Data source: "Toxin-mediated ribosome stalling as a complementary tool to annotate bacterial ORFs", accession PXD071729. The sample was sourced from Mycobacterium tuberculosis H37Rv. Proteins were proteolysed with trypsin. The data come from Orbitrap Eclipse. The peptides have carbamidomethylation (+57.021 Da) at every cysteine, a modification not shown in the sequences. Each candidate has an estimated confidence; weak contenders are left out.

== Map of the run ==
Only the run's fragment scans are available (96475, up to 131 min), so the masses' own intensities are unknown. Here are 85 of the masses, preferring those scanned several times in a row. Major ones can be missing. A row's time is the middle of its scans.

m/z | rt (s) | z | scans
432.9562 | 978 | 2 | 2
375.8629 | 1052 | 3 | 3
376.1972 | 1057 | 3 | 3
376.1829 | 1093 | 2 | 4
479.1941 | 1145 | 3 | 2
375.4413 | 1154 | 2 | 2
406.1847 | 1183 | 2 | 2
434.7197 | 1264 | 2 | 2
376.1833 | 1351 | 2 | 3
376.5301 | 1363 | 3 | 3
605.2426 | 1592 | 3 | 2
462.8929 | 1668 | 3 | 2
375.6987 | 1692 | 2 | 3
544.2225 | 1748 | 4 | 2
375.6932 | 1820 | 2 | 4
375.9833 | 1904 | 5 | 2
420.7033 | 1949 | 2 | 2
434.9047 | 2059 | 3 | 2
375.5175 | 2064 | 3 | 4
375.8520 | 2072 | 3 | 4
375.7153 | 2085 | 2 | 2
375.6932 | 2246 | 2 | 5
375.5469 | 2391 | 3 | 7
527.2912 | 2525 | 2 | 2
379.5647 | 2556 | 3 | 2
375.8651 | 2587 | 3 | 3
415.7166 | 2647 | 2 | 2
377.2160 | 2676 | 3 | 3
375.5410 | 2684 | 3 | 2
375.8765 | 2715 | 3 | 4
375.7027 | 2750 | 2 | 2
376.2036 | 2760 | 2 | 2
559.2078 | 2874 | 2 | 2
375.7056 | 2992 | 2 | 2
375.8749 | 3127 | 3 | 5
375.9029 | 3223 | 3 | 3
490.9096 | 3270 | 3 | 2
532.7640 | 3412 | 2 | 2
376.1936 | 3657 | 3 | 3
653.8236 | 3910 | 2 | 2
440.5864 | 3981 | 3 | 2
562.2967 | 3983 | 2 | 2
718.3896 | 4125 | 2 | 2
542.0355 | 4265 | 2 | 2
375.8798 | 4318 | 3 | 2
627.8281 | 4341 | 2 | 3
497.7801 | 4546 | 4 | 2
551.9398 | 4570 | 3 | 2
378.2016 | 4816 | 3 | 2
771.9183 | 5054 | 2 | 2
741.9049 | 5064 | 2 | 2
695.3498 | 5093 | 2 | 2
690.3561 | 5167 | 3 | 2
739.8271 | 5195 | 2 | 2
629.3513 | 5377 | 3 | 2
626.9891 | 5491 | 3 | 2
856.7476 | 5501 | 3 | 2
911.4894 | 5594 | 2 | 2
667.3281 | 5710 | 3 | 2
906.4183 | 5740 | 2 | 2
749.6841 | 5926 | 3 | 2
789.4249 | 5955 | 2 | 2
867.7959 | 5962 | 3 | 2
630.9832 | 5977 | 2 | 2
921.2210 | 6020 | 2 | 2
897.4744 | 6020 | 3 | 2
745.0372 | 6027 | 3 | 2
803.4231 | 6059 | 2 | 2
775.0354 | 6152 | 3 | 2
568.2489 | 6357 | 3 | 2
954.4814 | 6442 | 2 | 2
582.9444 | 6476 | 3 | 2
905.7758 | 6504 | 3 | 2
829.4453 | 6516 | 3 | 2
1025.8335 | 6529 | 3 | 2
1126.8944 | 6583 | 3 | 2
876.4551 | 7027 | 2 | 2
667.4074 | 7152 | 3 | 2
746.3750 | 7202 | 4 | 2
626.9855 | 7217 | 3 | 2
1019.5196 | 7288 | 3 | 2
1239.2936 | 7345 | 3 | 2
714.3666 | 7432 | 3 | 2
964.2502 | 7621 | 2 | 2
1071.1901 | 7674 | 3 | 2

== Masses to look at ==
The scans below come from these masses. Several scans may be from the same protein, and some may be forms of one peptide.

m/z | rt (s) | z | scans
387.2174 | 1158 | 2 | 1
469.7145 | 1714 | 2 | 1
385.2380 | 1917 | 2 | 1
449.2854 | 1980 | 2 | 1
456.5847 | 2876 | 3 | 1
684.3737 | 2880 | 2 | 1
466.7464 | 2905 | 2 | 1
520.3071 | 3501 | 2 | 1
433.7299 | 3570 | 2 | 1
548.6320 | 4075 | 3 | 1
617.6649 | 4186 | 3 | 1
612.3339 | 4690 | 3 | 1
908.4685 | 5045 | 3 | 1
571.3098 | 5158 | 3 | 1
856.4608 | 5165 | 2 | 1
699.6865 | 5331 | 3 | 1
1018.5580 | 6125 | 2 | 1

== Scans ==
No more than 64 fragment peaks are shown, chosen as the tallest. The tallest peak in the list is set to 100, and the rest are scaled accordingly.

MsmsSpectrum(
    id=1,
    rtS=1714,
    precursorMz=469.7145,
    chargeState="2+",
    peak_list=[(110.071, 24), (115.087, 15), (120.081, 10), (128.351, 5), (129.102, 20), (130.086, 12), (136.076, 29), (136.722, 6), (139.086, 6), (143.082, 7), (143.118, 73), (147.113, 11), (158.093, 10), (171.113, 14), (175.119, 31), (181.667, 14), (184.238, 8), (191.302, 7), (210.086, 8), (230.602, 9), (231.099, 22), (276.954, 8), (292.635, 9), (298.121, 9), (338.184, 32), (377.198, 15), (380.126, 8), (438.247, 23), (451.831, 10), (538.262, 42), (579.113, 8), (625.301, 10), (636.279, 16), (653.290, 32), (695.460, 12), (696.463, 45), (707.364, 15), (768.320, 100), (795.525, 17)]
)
Plausible peptides:
#1 AVDDAEYR: 0.99
Source protein: Probable integral membrane protein (Rv2113, O33248)
Ions assigned: y1 +R at 175.119, y2 +Y at 338.184, y4 +AE at 538.262, y5 +D at 653.290, y6 +D at 768.320, b2 +AV at 171.113, y1-NH3 at 158.093, a2 at 143.118, imm. Y at 136.076

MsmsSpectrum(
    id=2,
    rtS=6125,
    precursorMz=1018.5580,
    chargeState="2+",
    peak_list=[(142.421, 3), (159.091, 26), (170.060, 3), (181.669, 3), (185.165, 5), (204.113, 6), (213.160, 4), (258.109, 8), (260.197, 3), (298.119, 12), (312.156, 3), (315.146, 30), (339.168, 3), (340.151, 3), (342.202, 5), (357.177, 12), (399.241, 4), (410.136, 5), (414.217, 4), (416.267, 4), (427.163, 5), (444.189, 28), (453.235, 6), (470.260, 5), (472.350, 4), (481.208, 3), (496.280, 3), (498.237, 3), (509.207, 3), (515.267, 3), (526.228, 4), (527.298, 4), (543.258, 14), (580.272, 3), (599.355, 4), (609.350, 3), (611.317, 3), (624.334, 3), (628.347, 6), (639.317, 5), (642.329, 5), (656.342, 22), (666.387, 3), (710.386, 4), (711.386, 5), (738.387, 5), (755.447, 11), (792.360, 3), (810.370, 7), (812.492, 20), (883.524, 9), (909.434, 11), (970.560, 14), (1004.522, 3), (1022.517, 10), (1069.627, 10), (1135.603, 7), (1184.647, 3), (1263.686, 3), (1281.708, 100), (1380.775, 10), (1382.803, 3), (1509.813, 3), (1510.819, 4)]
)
Plausible peptides:
#1 LVWQEVPDVSAGPGEVLIK: 0.99
Source protein: Probable oxidoreductase (Rv3777, P72043)
Ions assigned: y2 +IK at 260.197, y4 +VL at 472.350, y8 at 812.492, y9 +A at 883.524, y10 +S at 970.560, y11 +V at 1069.627, y12 +D at 1184.647, y13 +P at 1281.708, y14 +V at 1380.775, y15 +E at 1509.813, b2 +LV at 213.160, b3 +W at 399.241, b4 +Q at 527.298, b5 +E at 656.342, y13-H2O at 1263.686, b5-NH3 at 639.317, b6-NH3 at 738.387, a2 at 185.165, a5 at 628.347, internal-QE at 258.109, internal-VPD at 312.156, internal-WQ at 315.146, internal-QEV-H2O at 339.168, internal-EVL at 342.202, internal-QEV at 357.177, internal-VWQ at 414.217, internal-WQE at 444.189, internal-PGEVL at 496.280, internal-VWQE at 543.258, imm. W at 159.091, y15 isotope at 1510.819

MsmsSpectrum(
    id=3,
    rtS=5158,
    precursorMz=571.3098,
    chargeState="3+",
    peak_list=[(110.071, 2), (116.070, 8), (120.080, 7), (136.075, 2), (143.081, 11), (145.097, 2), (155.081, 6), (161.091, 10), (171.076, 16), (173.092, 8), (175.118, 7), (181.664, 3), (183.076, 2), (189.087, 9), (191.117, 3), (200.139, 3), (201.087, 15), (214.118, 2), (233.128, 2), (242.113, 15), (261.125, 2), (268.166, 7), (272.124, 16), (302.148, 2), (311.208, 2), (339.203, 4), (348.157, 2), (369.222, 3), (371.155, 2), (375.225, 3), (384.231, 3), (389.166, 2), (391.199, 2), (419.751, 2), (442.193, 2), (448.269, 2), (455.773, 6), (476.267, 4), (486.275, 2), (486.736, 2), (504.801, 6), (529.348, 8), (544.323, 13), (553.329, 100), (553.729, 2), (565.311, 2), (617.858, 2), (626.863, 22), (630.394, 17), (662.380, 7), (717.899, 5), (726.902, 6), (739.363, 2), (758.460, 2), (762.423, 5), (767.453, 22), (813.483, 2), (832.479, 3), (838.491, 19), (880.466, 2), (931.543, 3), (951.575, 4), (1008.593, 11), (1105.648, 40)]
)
Plausible peptides:
#1 STAEAFPGLAHTAALVR: 0.99
Source protein: Conserved protein (Rv3205c, O05861)
Ions assigned: y1 +R at 175.118, y5 at 529.348, y6 +T at 630.394, y7 +H at 767.453, y7++ at 384.231, y8 +A at 838.491, y8++ at 419.751, y9 +L at 951.575, y10 +G at 1008.593, y10++ at 504.801, y11 +P at 1105.648, y11++ at 553.329, y12++ +F at 626.863, y13++ +A at 662.380, y14++ +E at 726.902, y15++ +A at 762.423, b2 +ST at 189.087, b4 +AE at 389.166, y7-H2O++ at 375.225, y11-H2O++ at 544.323, y12-H2O++ at 617.858, y14-H2O++ at 717.899, b2-H2O at 171.076, b3-H2O at 242.113, b4-H2O at 371.155, b5-H2O at 442.193, a2 at 161.091, p-H2O+++ at 565.311, internal-AA at 143.081, internal-TA-CO at 145.097, internal-PG at 155.081, internal-TA at 173.092, internal-AE-H2O at 183.076, internal-AE at 201.087, internal-PGL at 268.166, internal-AEA at 272.124, internal-FPG at 302.148, internal-PGLA at 339.203, internal-EAF at 348.157, imm. H at 110.071, imm. F at 120.080

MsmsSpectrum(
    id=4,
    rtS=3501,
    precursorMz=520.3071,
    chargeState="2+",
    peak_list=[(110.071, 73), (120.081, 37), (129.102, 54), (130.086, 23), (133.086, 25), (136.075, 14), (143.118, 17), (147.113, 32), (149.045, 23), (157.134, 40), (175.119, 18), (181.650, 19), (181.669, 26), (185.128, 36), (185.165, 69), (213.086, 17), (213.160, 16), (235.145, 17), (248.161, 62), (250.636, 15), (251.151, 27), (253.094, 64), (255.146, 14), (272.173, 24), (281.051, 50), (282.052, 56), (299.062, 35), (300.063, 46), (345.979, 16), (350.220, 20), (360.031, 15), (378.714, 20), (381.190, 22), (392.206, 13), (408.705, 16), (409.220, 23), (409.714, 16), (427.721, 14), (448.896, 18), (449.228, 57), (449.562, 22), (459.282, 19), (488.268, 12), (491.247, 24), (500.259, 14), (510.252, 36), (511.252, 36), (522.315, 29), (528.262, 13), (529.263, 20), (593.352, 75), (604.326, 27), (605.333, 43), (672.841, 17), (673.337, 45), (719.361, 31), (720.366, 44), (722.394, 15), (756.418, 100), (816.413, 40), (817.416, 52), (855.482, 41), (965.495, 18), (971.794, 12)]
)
Plausible peptides:
#1 LAVYALHPR: 0.99
Source protein: Conserved protein (Rv3205c, O05861)
Ions assigned: y1 +R at 175.119, y2 +P at 272.173, y4 +LH at 522.315, y5 +A at 593.352, y6 +Y at 756.418, y6++ at 378.714, y7 +V at 855.482, b2 +LA at 185.128, y2-NH3 at 255.146, y3-NH3 at 392.206, a2 at 157.134, imm. H at 110.071, imm. Y at 136.075
Probably mixed in: VLHDKFPDLNETK, charge 3, m/z 519.28; its peaks: y1 at 147.113, b2 at 213.160, y2 at 248.161, b3 at 350.220, y4 at 491.247, y6 at 719.361, y7 at 816.413

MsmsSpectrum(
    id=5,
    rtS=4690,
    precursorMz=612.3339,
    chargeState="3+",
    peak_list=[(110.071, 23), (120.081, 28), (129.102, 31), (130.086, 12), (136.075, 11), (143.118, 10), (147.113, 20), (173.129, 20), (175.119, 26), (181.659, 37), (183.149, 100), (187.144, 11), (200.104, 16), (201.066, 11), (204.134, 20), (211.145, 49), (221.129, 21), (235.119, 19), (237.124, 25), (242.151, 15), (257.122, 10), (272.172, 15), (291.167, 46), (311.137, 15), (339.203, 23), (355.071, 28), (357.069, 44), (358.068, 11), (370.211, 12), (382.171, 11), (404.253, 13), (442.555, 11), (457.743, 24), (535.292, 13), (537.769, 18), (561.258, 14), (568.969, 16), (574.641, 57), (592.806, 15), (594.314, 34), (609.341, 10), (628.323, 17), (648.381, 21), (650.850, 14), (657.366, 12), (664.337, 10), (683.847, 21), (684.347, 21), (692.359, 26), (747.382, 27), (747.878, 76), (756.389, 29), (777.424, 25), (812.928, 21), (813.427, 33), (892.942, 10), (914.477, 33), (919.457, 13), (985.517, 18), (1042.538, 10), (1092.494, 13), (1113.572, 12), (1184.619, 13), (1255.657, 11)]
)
Plausible peptides:
#1 LPIQQAAQAHELMLSGK: 0.99
Source protein: Probable oxidoreductase (Rv3777, P72043)
Ions assigned: y1 +K at 147.113, y2 +G at 204.134, y3 +S at 291.167, y4 +L at 404.253, y5 +M at 535.292, y6 +L at 648.381, y7 +E at 777.424, y8 +H at 914.477, y8++ at 457.743, y9 +A at 985.517, y10 +Q at 1113.572, y11 +A at 1184.619, y11++ at 592.806, y12 +A at 1255.657, y12++ at 628.323, y13++ +Q at 692.359, y14++ +Q at 756.389, y15++ +I at 812.928, y16+++ +P at 574.641, b2 +LP at 211.145, b11++ at 594.314, b12++ +L at 650.850, y1-H2O at 129.102, y1-NH3 at 130.086, y13-NH3++ at 683.847, y14-H2O++ at 747.382, y14-NH3++ at 747.878, a2 at 183.149, internal-QA at 200.104, internal-IQ at 242.151, internal-PIQ at 339.203, internal-IQQ at 370.211, internal-PIQQAA at 609.341, imm. H at 110.071, y13-NH3++ isotope at 684.347, y15++ isotope at 813.427

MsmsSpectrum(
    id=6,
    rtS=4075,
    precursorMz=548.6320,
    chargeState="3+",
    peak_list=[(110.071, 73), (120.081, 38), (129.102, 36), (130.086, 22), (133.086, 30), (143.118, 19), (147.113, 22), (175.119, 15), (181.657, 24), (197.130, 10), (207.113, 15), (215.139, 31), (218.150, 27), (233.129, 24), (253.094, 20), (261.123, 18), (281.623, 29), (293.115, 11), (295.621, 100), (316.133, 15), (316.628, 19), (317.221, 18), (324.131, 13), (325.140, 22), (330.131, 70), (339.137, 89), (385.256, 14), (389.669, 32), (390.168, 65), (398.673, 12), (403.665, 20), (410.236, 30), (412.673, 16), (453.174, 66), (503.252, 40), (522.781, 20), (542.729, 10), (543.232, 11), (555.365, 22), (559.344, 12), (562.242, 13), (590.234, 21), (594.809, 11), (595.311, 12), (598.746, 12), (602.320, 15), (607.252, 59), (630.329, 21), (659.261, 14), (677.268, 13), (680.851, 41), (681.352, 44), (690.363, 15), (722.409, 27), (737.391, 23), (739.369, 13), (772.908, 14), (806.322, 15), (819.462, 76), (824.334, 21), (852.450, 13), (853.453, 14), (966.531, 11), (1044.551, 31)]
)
Plausible peptides:
#1 VAITAGSPEKLELCR: 0.90
Source protein: Probable oxidoreductase (Rv3777, P72043)
Ions assigned: y1 +R at 175.119, y5 at 690.363, y8 +PEK at 1044.551, y8++ at 522.781, y10++ +GS at 594.809, y11++ +A at 630.329, y12++ +T at 680.851, y13++ +I at 737.391, y14++ +A at 772.908, a2 at 143.118, y10++ isotope at 595.311, y12++ isotope at 681.352
Probably mixed in: HDAEHSFPYEIVAK, charge 3, m/z 548.27; its peaks: y1 at 147.113, y2 at 218.150, b2 at 253.094, y3 at 317.221, b3 at 324.131, b4 at 453.174, y5 at 559.344, b5 at 590.234, b6 at 677.268, y6 at 722.409, y7 at 819.462, b7 at 824.334, y8 at 966.531

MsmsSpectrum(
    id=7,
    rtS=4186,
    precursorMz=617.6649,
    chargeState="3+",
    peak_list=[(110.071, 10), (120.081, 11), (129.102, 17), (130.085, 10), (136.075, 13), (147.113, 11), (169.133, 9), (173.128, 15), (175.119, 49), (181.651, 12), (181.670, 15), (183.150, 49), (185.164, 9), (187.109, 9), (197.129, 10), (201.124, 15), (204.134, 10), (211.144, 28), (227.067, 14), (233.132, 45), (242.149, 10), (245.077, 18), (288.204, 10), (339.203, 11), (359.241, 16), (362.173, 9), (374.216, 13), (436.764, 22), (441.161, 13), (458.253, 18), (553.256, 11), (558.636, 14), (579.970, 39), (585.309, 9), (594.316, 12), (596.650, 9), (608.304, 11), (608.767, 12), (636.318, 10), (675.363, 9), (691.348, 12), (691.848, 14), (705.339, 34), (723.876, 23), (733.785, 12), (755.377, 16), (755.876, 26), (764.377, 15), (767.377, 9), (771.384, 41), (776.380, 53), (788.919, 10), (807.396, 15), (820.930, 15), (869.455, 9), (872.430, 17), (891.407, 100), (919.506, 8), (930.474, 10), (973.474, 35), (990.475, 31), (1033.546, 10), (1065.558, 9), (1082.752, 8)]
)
Against scan 5, the neutral mass is about 15.99 Da heavier. Shared peaks include that scan's b2, b11++, y1 and y2. Moved by the same mass, divided by the ion's charge: scan 5's y8 to 930.474, y12++ to 636.318, y14++ to 764.377, y15++ to 820.930, y16+++ to 579.970.
Plausible peptides:
#1 LPIQQAAQAHELM[+15.9949]LSGK: 0.99
Source protein: Probable oxidoreductase (Rv3777, P72043)
Ions assigned: y1 +K at 147.113, y2 +G at 204.134, y8 at 930.474, y12++ at 636.318, y14++ +QQ at 764.377, y15++ +I at 820.930, y16++ +P at 869.455, y16+++ at 579.970, b2 +LP at 211.144, b11++ at 594.316, y1-H2O at 129.102, y1-NH3 at 130.085, y2-NH3 at 187.109, y7-NH3 at 776.380, y13-H2O++ at 691.348, y13-NH3++ at 691.848, y14-H2O++ at 755.377, y14-NH3++ at 755.876, b11-H2O++ at 585.309, a2 at 183.150, internal-PIQ at 339.203, imm. H at 110.071

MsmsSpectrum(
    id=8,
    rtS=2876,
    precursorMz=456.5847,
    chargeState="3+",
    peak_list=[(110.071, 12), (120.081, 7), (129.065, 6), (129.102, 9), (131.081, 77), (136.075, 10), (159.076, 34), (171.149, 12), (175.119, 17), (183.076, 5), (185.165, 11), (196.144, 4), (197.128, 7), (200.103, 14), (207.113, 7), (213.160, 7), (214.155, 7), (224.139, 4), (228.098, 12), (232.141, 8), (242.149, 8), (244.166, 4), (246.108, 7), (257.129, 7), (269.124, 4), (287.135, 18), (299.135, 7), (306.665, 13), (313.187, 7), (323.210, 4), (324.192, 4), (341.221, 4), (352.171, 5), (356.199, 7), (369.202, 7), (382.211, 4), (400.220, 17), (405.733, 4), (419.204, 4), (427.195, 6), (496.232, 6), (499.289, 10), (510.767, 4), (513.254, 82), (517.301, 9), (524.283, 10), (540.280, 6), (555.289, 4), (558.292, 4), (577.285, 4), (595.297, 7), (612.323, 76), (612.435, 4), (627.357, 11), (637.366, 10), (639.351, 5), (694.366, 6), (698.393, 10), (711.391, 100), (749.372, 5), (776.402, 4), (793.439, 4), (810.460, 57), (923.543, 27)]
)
Plausible peptides:
#1 SASAQLVVVGSHGR: 0.99
Source protein: Universal stress protein Rv2005c (Rv2005c, P9WLN1)
Ions assigned: y1 +R at 175.119, y2 +G at 232.141, y3 +H at 369.202, y5 +GS at 513.254, y5++ at 257.129, y6 +V at 612.323, y6++ at 306.665, y7 +V at 711.391, y7++ at 356.199, y8 +V at 810.460, y8++ at 405.733, y9 +L at 923.543, b2 +SA at 159.076, b3 +S at 246.108, b6 +AQL at 558.292, y3-NH3 at 352.171, y5-NH3 at 496.232, y6-NH3 at 595.297, y7-NH3 at 694.366, y8-NH3 at 793.439, y10-H2O++ at 517.301, b3-H2O at 228.098, b4-H2O at 299.135, b5-H2O at 427.195, b6-H2O at 540.280, b7-H2O at 639.351, a2 at 131.081, internal-LV-CO at 185.165, internal-AQ at 200.103, internal-LV at 213.160, internal-QL-CO at 214.155, internal-QL at 242.149, internal-SAQ-H2O at 269.124, internal-SAQ at 287.135, internal-AQL at 313.187, internal-QLV at 341.221, internal-SAQL at 400.220, imm. H at 110.071

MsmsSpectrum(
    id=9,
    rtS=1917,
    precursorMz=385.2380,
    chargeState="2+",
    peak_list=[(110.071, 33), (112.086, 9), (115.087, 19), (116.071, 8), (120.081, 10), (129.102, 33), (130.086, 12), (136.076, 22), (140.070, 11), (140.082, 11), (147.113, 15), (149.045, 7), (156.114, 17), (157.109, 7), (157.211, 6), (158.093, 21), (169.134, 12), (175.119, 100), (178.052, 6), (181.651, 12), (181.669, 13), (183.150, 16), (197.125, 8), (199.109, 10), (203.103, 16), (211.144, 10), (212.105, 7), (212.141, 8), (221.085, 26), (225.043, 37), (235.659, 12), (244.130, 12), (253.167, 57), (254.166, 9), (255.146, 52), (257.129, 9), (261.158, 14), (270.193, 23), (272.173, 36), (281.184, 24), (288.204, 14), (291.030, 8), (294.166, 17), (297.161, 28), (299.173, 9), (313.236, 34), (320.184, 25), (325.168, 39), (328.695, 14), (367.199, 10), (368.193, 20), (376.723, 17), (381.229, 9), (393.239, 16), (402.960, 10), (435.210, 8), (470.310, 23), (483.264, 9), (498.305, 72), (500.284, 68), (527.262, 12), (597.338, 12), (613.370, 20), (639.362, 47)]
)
Plausible peptides:
#1 AGPAAKVR: 0.30
Source protein: Uncharacterized protein (ERS027661_02597, A0A655A5G9), if the peptide is right
Ions assigned: y1 +R at 175.119, b4 at 297.161, b5 +A at 368.193, y1-H2O at 157.109, y1-NH3 at 158.093, p-NH3++ at 376.723, imm. R-NH3 at 112.086

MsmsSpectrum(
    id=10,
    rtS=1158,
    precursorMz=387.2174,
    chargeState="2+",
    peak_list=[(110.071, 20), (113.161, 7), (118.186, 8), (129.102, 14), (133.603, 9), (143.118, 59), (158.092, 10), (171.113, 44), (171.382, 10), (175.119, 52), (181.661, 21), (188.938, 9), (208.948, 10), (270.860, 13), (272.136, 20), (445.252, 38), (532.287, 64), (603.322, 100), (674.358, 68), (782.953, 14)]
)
Plausible peptides:
#1 VAASGVNR: 0.99
Source protein: Probable oxidoreductase (Rv3777, P72043)
Ions assigned: y1 +R at 175.119, y4 +GVN at 445.252, y5 +S at 532.287, y6 +A at 603.322, y7 +A at 674.358, b2 +VA at 171.113, y1-NH3 at 158.092, y2-NH3 at 272.136, a2 at 143.118

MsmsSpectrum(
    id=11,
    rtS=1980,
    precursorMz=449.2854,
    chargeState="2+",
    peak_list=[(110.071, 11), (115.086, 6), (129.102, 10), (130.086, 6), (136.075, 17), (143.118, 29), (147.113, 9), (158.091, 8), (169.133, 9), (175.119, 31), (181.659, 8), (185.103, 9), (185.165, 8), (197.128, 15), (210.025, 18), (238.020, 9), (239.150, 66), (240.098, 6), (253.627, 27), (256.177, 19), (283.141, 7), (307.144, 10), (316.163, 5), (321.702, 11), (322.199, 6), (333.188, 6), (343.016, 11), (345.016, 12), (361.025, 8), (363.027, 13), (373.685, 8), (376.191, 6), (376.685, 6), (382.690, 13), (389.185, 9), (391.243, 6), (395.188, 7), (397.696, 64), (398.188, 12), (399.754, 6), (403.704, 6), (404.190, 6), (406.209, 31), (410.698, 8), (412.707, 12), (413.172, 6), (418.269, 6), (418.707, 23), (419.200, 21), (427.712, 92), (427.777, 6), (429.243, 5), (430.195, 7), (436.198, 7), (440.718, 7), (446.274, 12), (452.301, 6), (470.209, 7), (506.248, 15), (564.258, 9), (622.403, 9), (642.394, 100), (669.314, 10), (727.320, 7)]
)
Plausible peptides:
#1 VRPVIGTR: 0.99
Source protein: Probable oxidoreductase (Rv3777, P72043)
Ions assigned: y1 +R at 175.119, y3 +GT at 333.188, y4 +I at 446.274, y6 +PV at 642.394, y6++ at 321.702, y7++ +R at 399.754, b2 +VR at 256.177, b4 +PV at 452.301, b6 +IG at 622.403, y1-NH3 at 158.091, y3-NH3 at 316.163, y4-NH3 at 429.243, y7-NH3++ at 391.243, b2-NH3 at 239.150
Probably mixed in: HRPDYLQTCR, charge 3, m/z 449.22; its peaks: y3 at 436.198, b4 at 506.248, y4 at 564.258, b5 at 669.314

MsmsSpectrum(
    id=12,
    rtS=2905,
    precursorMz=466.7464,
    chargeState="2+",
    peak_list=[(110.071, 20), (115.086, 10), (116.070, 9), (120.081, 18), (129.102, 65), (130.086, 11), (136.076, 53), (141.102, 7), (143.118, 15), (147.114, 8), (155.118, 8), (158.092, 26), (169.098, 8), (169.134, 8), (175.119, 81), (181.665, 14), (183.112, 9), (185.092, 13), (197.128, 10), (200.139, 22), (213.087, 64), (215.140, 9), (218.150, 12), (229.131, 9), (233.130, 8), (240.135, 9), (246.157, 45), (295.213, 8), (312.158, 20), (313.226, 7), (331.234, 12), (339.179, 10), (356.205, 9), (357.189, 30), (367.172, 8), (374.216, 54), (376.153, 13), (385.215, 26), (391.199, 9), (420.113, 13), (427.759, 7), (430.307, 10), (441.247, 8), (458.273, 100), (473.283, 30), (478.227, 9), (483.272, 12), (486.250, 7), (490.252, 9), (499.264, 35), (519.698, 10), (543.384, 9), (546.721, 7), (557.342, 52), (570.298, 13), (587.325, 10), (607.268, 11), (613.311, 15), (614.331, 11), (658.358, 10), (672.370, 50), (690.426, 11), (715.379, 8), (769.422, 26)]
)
Plausible peptides:
#1 YPDVPVSR: 0.99
Source protein: Universal stress protein Rv2005c (Rv2005c, P9WLN1)
Ions assigned: y1 +R at 175.119, y4 +PVS at 458.273, y5 +V at 557.342, y6 +D at 672.370, y7 +P at 769.422, y7++ at 385.215, b3 +YPD at 376.153, y1-NH3 at 158.092, y4-NH3 at 441.247, a2 at 233.130, internal-PDV at 312.158, imm. Y at 136.076

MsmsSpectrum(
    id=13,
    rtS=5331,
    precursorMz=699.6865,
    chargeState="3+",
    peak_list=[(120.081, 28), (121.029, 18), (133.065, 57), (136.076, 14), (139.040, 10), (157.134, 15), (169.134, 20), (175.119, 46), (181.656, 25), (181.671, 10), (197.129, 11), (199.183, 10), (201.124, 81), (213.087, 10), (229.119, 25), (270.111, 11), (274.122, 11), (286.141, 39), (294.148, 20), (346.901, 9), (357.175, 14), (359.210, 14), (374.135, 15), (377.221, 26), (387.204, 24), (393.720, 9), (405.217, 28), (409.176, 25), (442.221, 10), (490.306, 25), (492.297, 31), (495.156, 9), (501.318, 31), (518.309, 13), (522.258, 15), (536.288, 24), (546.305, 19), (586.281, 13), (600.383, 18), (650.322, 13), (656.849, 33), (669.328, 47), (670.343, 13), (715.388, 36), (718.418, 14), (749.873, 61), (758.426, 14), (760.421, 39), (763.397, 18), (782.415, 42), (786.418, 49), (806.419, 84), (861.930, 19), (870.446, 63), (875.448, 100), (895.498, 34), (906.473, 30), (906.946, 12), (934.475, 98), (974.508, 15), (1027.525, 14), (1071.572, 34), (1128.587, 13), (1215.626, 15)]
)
Plausible peptides:
#1 DLGAQITINYRDEDFVAR selected as M+1: 0.90
Source protein: Probable oxidoreductase (Rv3777, P72043)
Ions assigned: y1 +R at 175.119, y4 +FVA at 492.297, y12++ at 749.873, y13++ +I at 806.419, y14++ +Q at 870.446, y16++ +GA at 934.475, b2 +DL at 229.119, b3 +G at 286.141, b4 +A at 357.175, y14-NH3++ at 861.930, a2 at 201.124, imm. F at 120.081, imm. Y at 136.076

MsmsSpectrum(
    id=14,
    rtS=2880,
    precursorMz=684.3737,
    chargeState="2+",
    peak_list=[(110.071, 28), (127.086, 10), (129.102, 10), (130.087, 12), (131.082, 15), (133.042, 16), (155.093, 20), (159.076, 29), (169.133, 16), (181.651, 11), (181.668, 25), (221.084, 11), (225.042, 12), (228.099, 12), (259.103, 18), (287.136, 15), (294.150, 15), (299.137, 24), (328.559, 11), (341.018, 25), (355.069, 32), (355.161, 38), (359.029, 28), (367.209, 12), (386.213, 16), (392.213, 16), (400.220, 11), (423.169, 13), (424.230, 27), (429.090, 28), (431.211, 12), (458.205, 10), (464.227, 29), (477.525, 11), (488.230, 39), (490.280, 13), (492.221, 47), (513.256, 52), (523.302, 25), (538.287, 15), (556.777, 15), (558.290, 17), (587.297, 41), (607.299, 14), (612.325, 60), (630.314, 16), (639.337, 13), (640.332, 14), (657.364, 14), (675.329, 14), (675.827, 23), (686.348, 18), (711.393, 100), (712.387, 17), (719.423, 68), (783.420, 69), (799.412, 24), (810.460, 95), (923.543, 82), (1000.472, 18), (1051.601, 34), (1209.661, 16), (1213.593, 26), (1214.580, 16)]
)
Same neutral mass as scan 8, at another charge and at about the same time. Shared peaks include that scan's b2, b6, y5, y6, y7, y8 and y9.
Plausible peptides:
#1 SASAQLVVVGSHGR: 0.99
Source protein: Universal stress protein Rv2005c (Rv2005c, P9WLN1)
Ions assigned: y5 at 513.256, y6 +V at 612.325, y7 +V at 711.393, y8 +V at 810.460, y9 +L at 923.543, y10 +Q at 1051.601, y12 +SA at 1209.661, b2 +SA at 159.076, b6 at 558.290, b7 +V at 657.364, b3-H2O at 228.099, b4-H2O at 299.137, b7-NH3 at 640.332, a2 at 131.082, internal-SAQ at 287.136, internal-SAQL at 400.220, imm. H at 110.071

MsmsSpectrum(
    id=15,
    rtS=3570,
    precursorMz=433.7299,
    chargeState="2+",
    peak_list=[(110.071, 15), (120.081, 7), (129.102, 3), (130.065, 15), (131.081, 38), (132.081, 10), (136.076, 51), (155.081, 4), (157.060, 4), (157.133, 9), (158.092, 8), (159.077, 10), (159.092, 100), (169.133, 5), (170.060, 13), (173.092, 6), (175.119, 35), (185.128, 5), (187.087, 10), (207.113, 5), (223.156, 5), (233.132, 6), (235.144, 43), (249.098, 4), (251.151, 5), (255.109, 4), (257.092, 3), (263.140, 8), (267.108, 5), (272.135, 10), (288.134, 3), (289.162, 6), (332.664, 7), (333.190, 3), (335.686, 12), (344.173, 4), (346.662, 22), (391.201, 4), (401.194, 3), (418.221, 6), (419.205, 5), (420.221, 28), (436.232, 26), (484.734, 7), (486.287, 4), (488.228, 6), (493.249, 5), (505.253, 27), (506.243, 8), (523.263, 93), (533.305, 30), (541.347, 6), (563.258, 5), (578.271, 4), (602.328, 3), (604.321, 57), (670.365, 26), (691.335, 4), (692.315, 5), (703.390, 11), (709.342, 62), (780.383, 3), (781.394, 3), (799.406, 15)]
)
Plausible peptides:
#1 YVVSGWR: 0.99
Source protein: Conserved protein (Rv3205c, O05861)
Ions assigned: y1 +R at 175.119, y3 +GW at 418.221, y4 +S at 505.253, y5 +V at 604.321, y6 +V at 703.390, b2 +YV at 263.140, y1-NH3 at 158.092, y2-NH3 at 344.173, y3-NH3 at 401.194, y4-NH3 at 488.228, a2 at 235.144, imm. Y at 136.076, imm. W at 159.092
Probably mixed in: IAEWEHLSASR, charge 3, m/z 433.55; its peaks: b2 at 185.128, y3 at 333.190, y4 at 420.221, y5 at 533.305, y6 at 670.365, y7 at 799.406

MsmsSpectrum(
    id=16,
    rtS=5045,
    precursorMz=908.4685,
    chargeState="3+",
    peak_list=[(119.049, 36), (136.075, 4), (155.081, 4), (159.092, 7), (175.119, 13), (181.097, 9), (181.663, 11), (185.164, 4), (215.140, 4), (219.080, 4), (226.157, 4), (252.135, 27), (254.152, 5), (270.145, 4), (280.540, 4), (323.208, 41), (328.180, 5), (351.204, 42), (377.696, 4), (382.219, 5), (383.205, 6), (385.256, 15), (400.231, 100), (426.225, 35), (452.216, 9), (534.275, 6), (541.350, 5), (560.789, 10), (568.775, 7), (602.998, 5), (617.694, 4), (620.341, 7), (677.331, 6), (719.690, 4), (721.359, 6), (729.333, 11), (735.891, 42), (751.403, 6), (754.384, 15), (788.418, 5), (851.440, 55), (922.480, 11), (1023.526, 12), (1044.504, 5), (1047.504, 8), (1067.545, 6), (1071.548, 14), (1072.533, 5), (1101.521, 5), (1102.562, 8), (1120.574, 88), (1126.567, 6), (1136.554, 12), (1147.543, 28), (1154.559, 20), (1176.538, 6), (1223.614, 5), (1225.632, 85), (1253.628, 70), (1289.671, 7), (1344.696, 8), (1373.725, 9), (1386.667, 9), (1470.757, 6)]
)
Plausible peptides:
#1 AGWEERPLQSVPPGVPTAPPAADPQR: 0.90
Source protein: Conserved protein (Rv3205c, O05861)
Ions assigned: y1 +R at 175.119, y3 +PQ at 400.231, y7 at 754.384, y7++ at 377.696, y8 +P at 851.440, y8++ at 426.225, y9 +A at 922.480, y10 +T at 1023.526, y11 +P at 1120.574, y11++ at 560.789, y14 +PGV at 1373.725, y15 +P at 1470.757, y15++ at 735.891, b6 at 729.333, b9 +PLQ at 1067.545, b9++ at 534.275, b10 +S at 1154.559, b11 +V at 1253.628, y3-H2O at 382.219, y3-NH3 at 383.205, y11-H2O at 1102.562, y24-NH3++ at 1289.671, b10-H2O at 1136.554, b10-H2O++ at 568.775, a10 at 1126.567, a11 at 1225.632, internal-PG at 155.081, internal-PPG at 252.135, internal-PGV at 254.152, internal-PTA at 270.145, internal-VPPG at 351.204, internal-PPAAD at 452.216, imm. W at 159.092

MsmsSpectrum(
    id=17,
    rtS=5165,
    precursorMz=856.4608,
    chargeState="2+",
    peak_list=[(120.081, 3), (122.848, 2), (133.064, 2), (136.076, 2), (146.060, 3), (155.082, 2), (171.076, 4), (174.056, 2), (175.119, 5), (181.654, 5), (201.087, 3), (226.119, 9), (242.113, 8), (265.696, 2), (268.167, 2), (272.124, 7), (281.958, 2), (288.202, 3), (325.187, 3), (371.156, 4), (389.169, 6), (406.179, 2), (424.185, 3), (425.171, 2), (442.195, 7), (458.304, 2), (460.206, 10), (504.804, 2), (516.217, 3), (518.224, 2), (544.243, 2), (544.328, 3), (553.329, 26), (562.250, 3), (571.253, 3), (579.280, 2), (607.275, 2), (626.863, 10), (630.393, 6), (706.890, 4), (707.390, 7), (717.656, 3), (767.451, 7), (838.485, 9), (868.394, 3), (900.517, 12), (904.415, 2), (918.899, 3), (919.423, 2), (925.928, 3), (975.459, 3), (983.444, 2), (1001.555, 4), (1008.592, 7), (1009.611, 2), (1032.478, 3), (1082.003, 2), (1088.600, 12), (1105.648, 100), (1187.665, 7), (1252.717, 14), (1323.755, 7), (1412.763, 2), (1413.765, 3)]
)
The same neutral mass as scan 3, at another charge and at about the same time. Recurring here: scan 3's y6, y7, y8, y10, y10++, y11, y11++ and y12++.
Plausible peptides:
#1 STAEAFPGLAHTAALVR: 0.99
Source protein: Conserved protein (Rv3205c, O05861)
Ions assigned: y1 +R at 175.119, y4 +ALV at 458.304, y6 +TA at 630.393, y7 +H at 767.451, y8 +A at 838.485, y10 +GL at 1008.592, y10++ at 504.804, y11 +P at 1105.648, y11++ at 553.329, y12 +F at 1252.717, y12++ at 626.863, y13 +A at 1323.755, b4 at 389.169, b5 +A at 460.206, b6 +F at 607.275, y11-H2O++ at 544.328, b2-H2O at 171.076, b3-H2O at 242.113, b4-H2O at 371.156, b5-H2O at 442.195, a6 at 579.280, internal-PG at 155.082, internal-AE at 201.087, internal-PGL at 268.167, internal-AEA at 272.124, imm. F at 120.081

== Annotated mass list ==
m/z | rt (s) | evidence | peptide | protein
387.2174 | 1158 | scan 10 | VAASGVNR | Probable oxidoreductase (P72043)
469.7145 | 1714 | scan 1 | AVDDAEYR | Probable integral membrane protein (O33248)
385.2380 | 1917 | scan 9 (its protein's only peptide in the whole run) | AGPAAKVR (only a guess) | Uncharacterized protein (A0A655A5G9), if the peptide is right (rests on one peptide)
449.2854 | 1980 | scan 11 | VRPVIGTR | Probable oxidoreductase (P72043)
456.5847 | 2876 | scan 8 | SASAQLVVVGSHGR | Rv2005c
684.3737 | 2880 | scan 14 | SASAQLVVVGSHGR | Rv2005c
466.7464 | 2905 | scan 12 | YPDVPVSR | Rv2005c
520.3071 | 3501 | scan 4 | LAVYALHPR | Conserved protein (O05861)
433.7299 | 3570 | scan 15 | YVVSGWR | Conserved protein (O05861)
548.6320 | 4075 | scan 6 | VAITAGSPEKLELCR | Probable oxidoreductase (P72043)
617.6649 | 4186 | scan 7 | LPIQQAAQAHELM[+15.9949]LSGK | Probable oxidoreductase (P72043)
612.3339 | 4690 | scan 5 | LPIQQAAQAHELMLSGK | Probable oxidoreductase (P72043)
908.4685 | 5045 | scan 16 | AGWEERPLQSVPPGVPTAPPAADPQR | Conserved protein (O05861)
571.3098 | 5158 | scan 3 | STAEAFPGLAHTAALVR | Conserved protein (O05861)
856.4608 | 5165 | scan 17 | STAEAFPGLAHTAALVR | Conserved protein (O05861)
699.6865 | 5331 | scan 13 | DLGAQITINYRDEDFVAR selected as M+1 | Probable oxidoreductase (P72043)
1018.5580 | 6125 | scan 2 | LVWQEVPDVSAGPGEVLIK | Probable oxidoreductase (P72043)

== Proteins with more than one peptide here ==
- Scans 2, 5, 6, 7, 10, 11 and 13: 6 peptides of Probable oxidoreductase (Rv3777, P72043). These scans cover residues 15-41, 167-199 and 295-319 of its 328 residues.
- Scans 3, 4, 15, 16 and 17: 4 peptides of Conserved protein (Rv3205c, O05861). These scans cover residues 84-90, 146-171 and 264-289 of its 292 residues.
- Scans 8, 12 and 14: 2 peptides of Universal stress protein Rv2005c (Rv2005c, P9WLN1). These scans cover residues 231-238 and 253-266 of its 295 residues.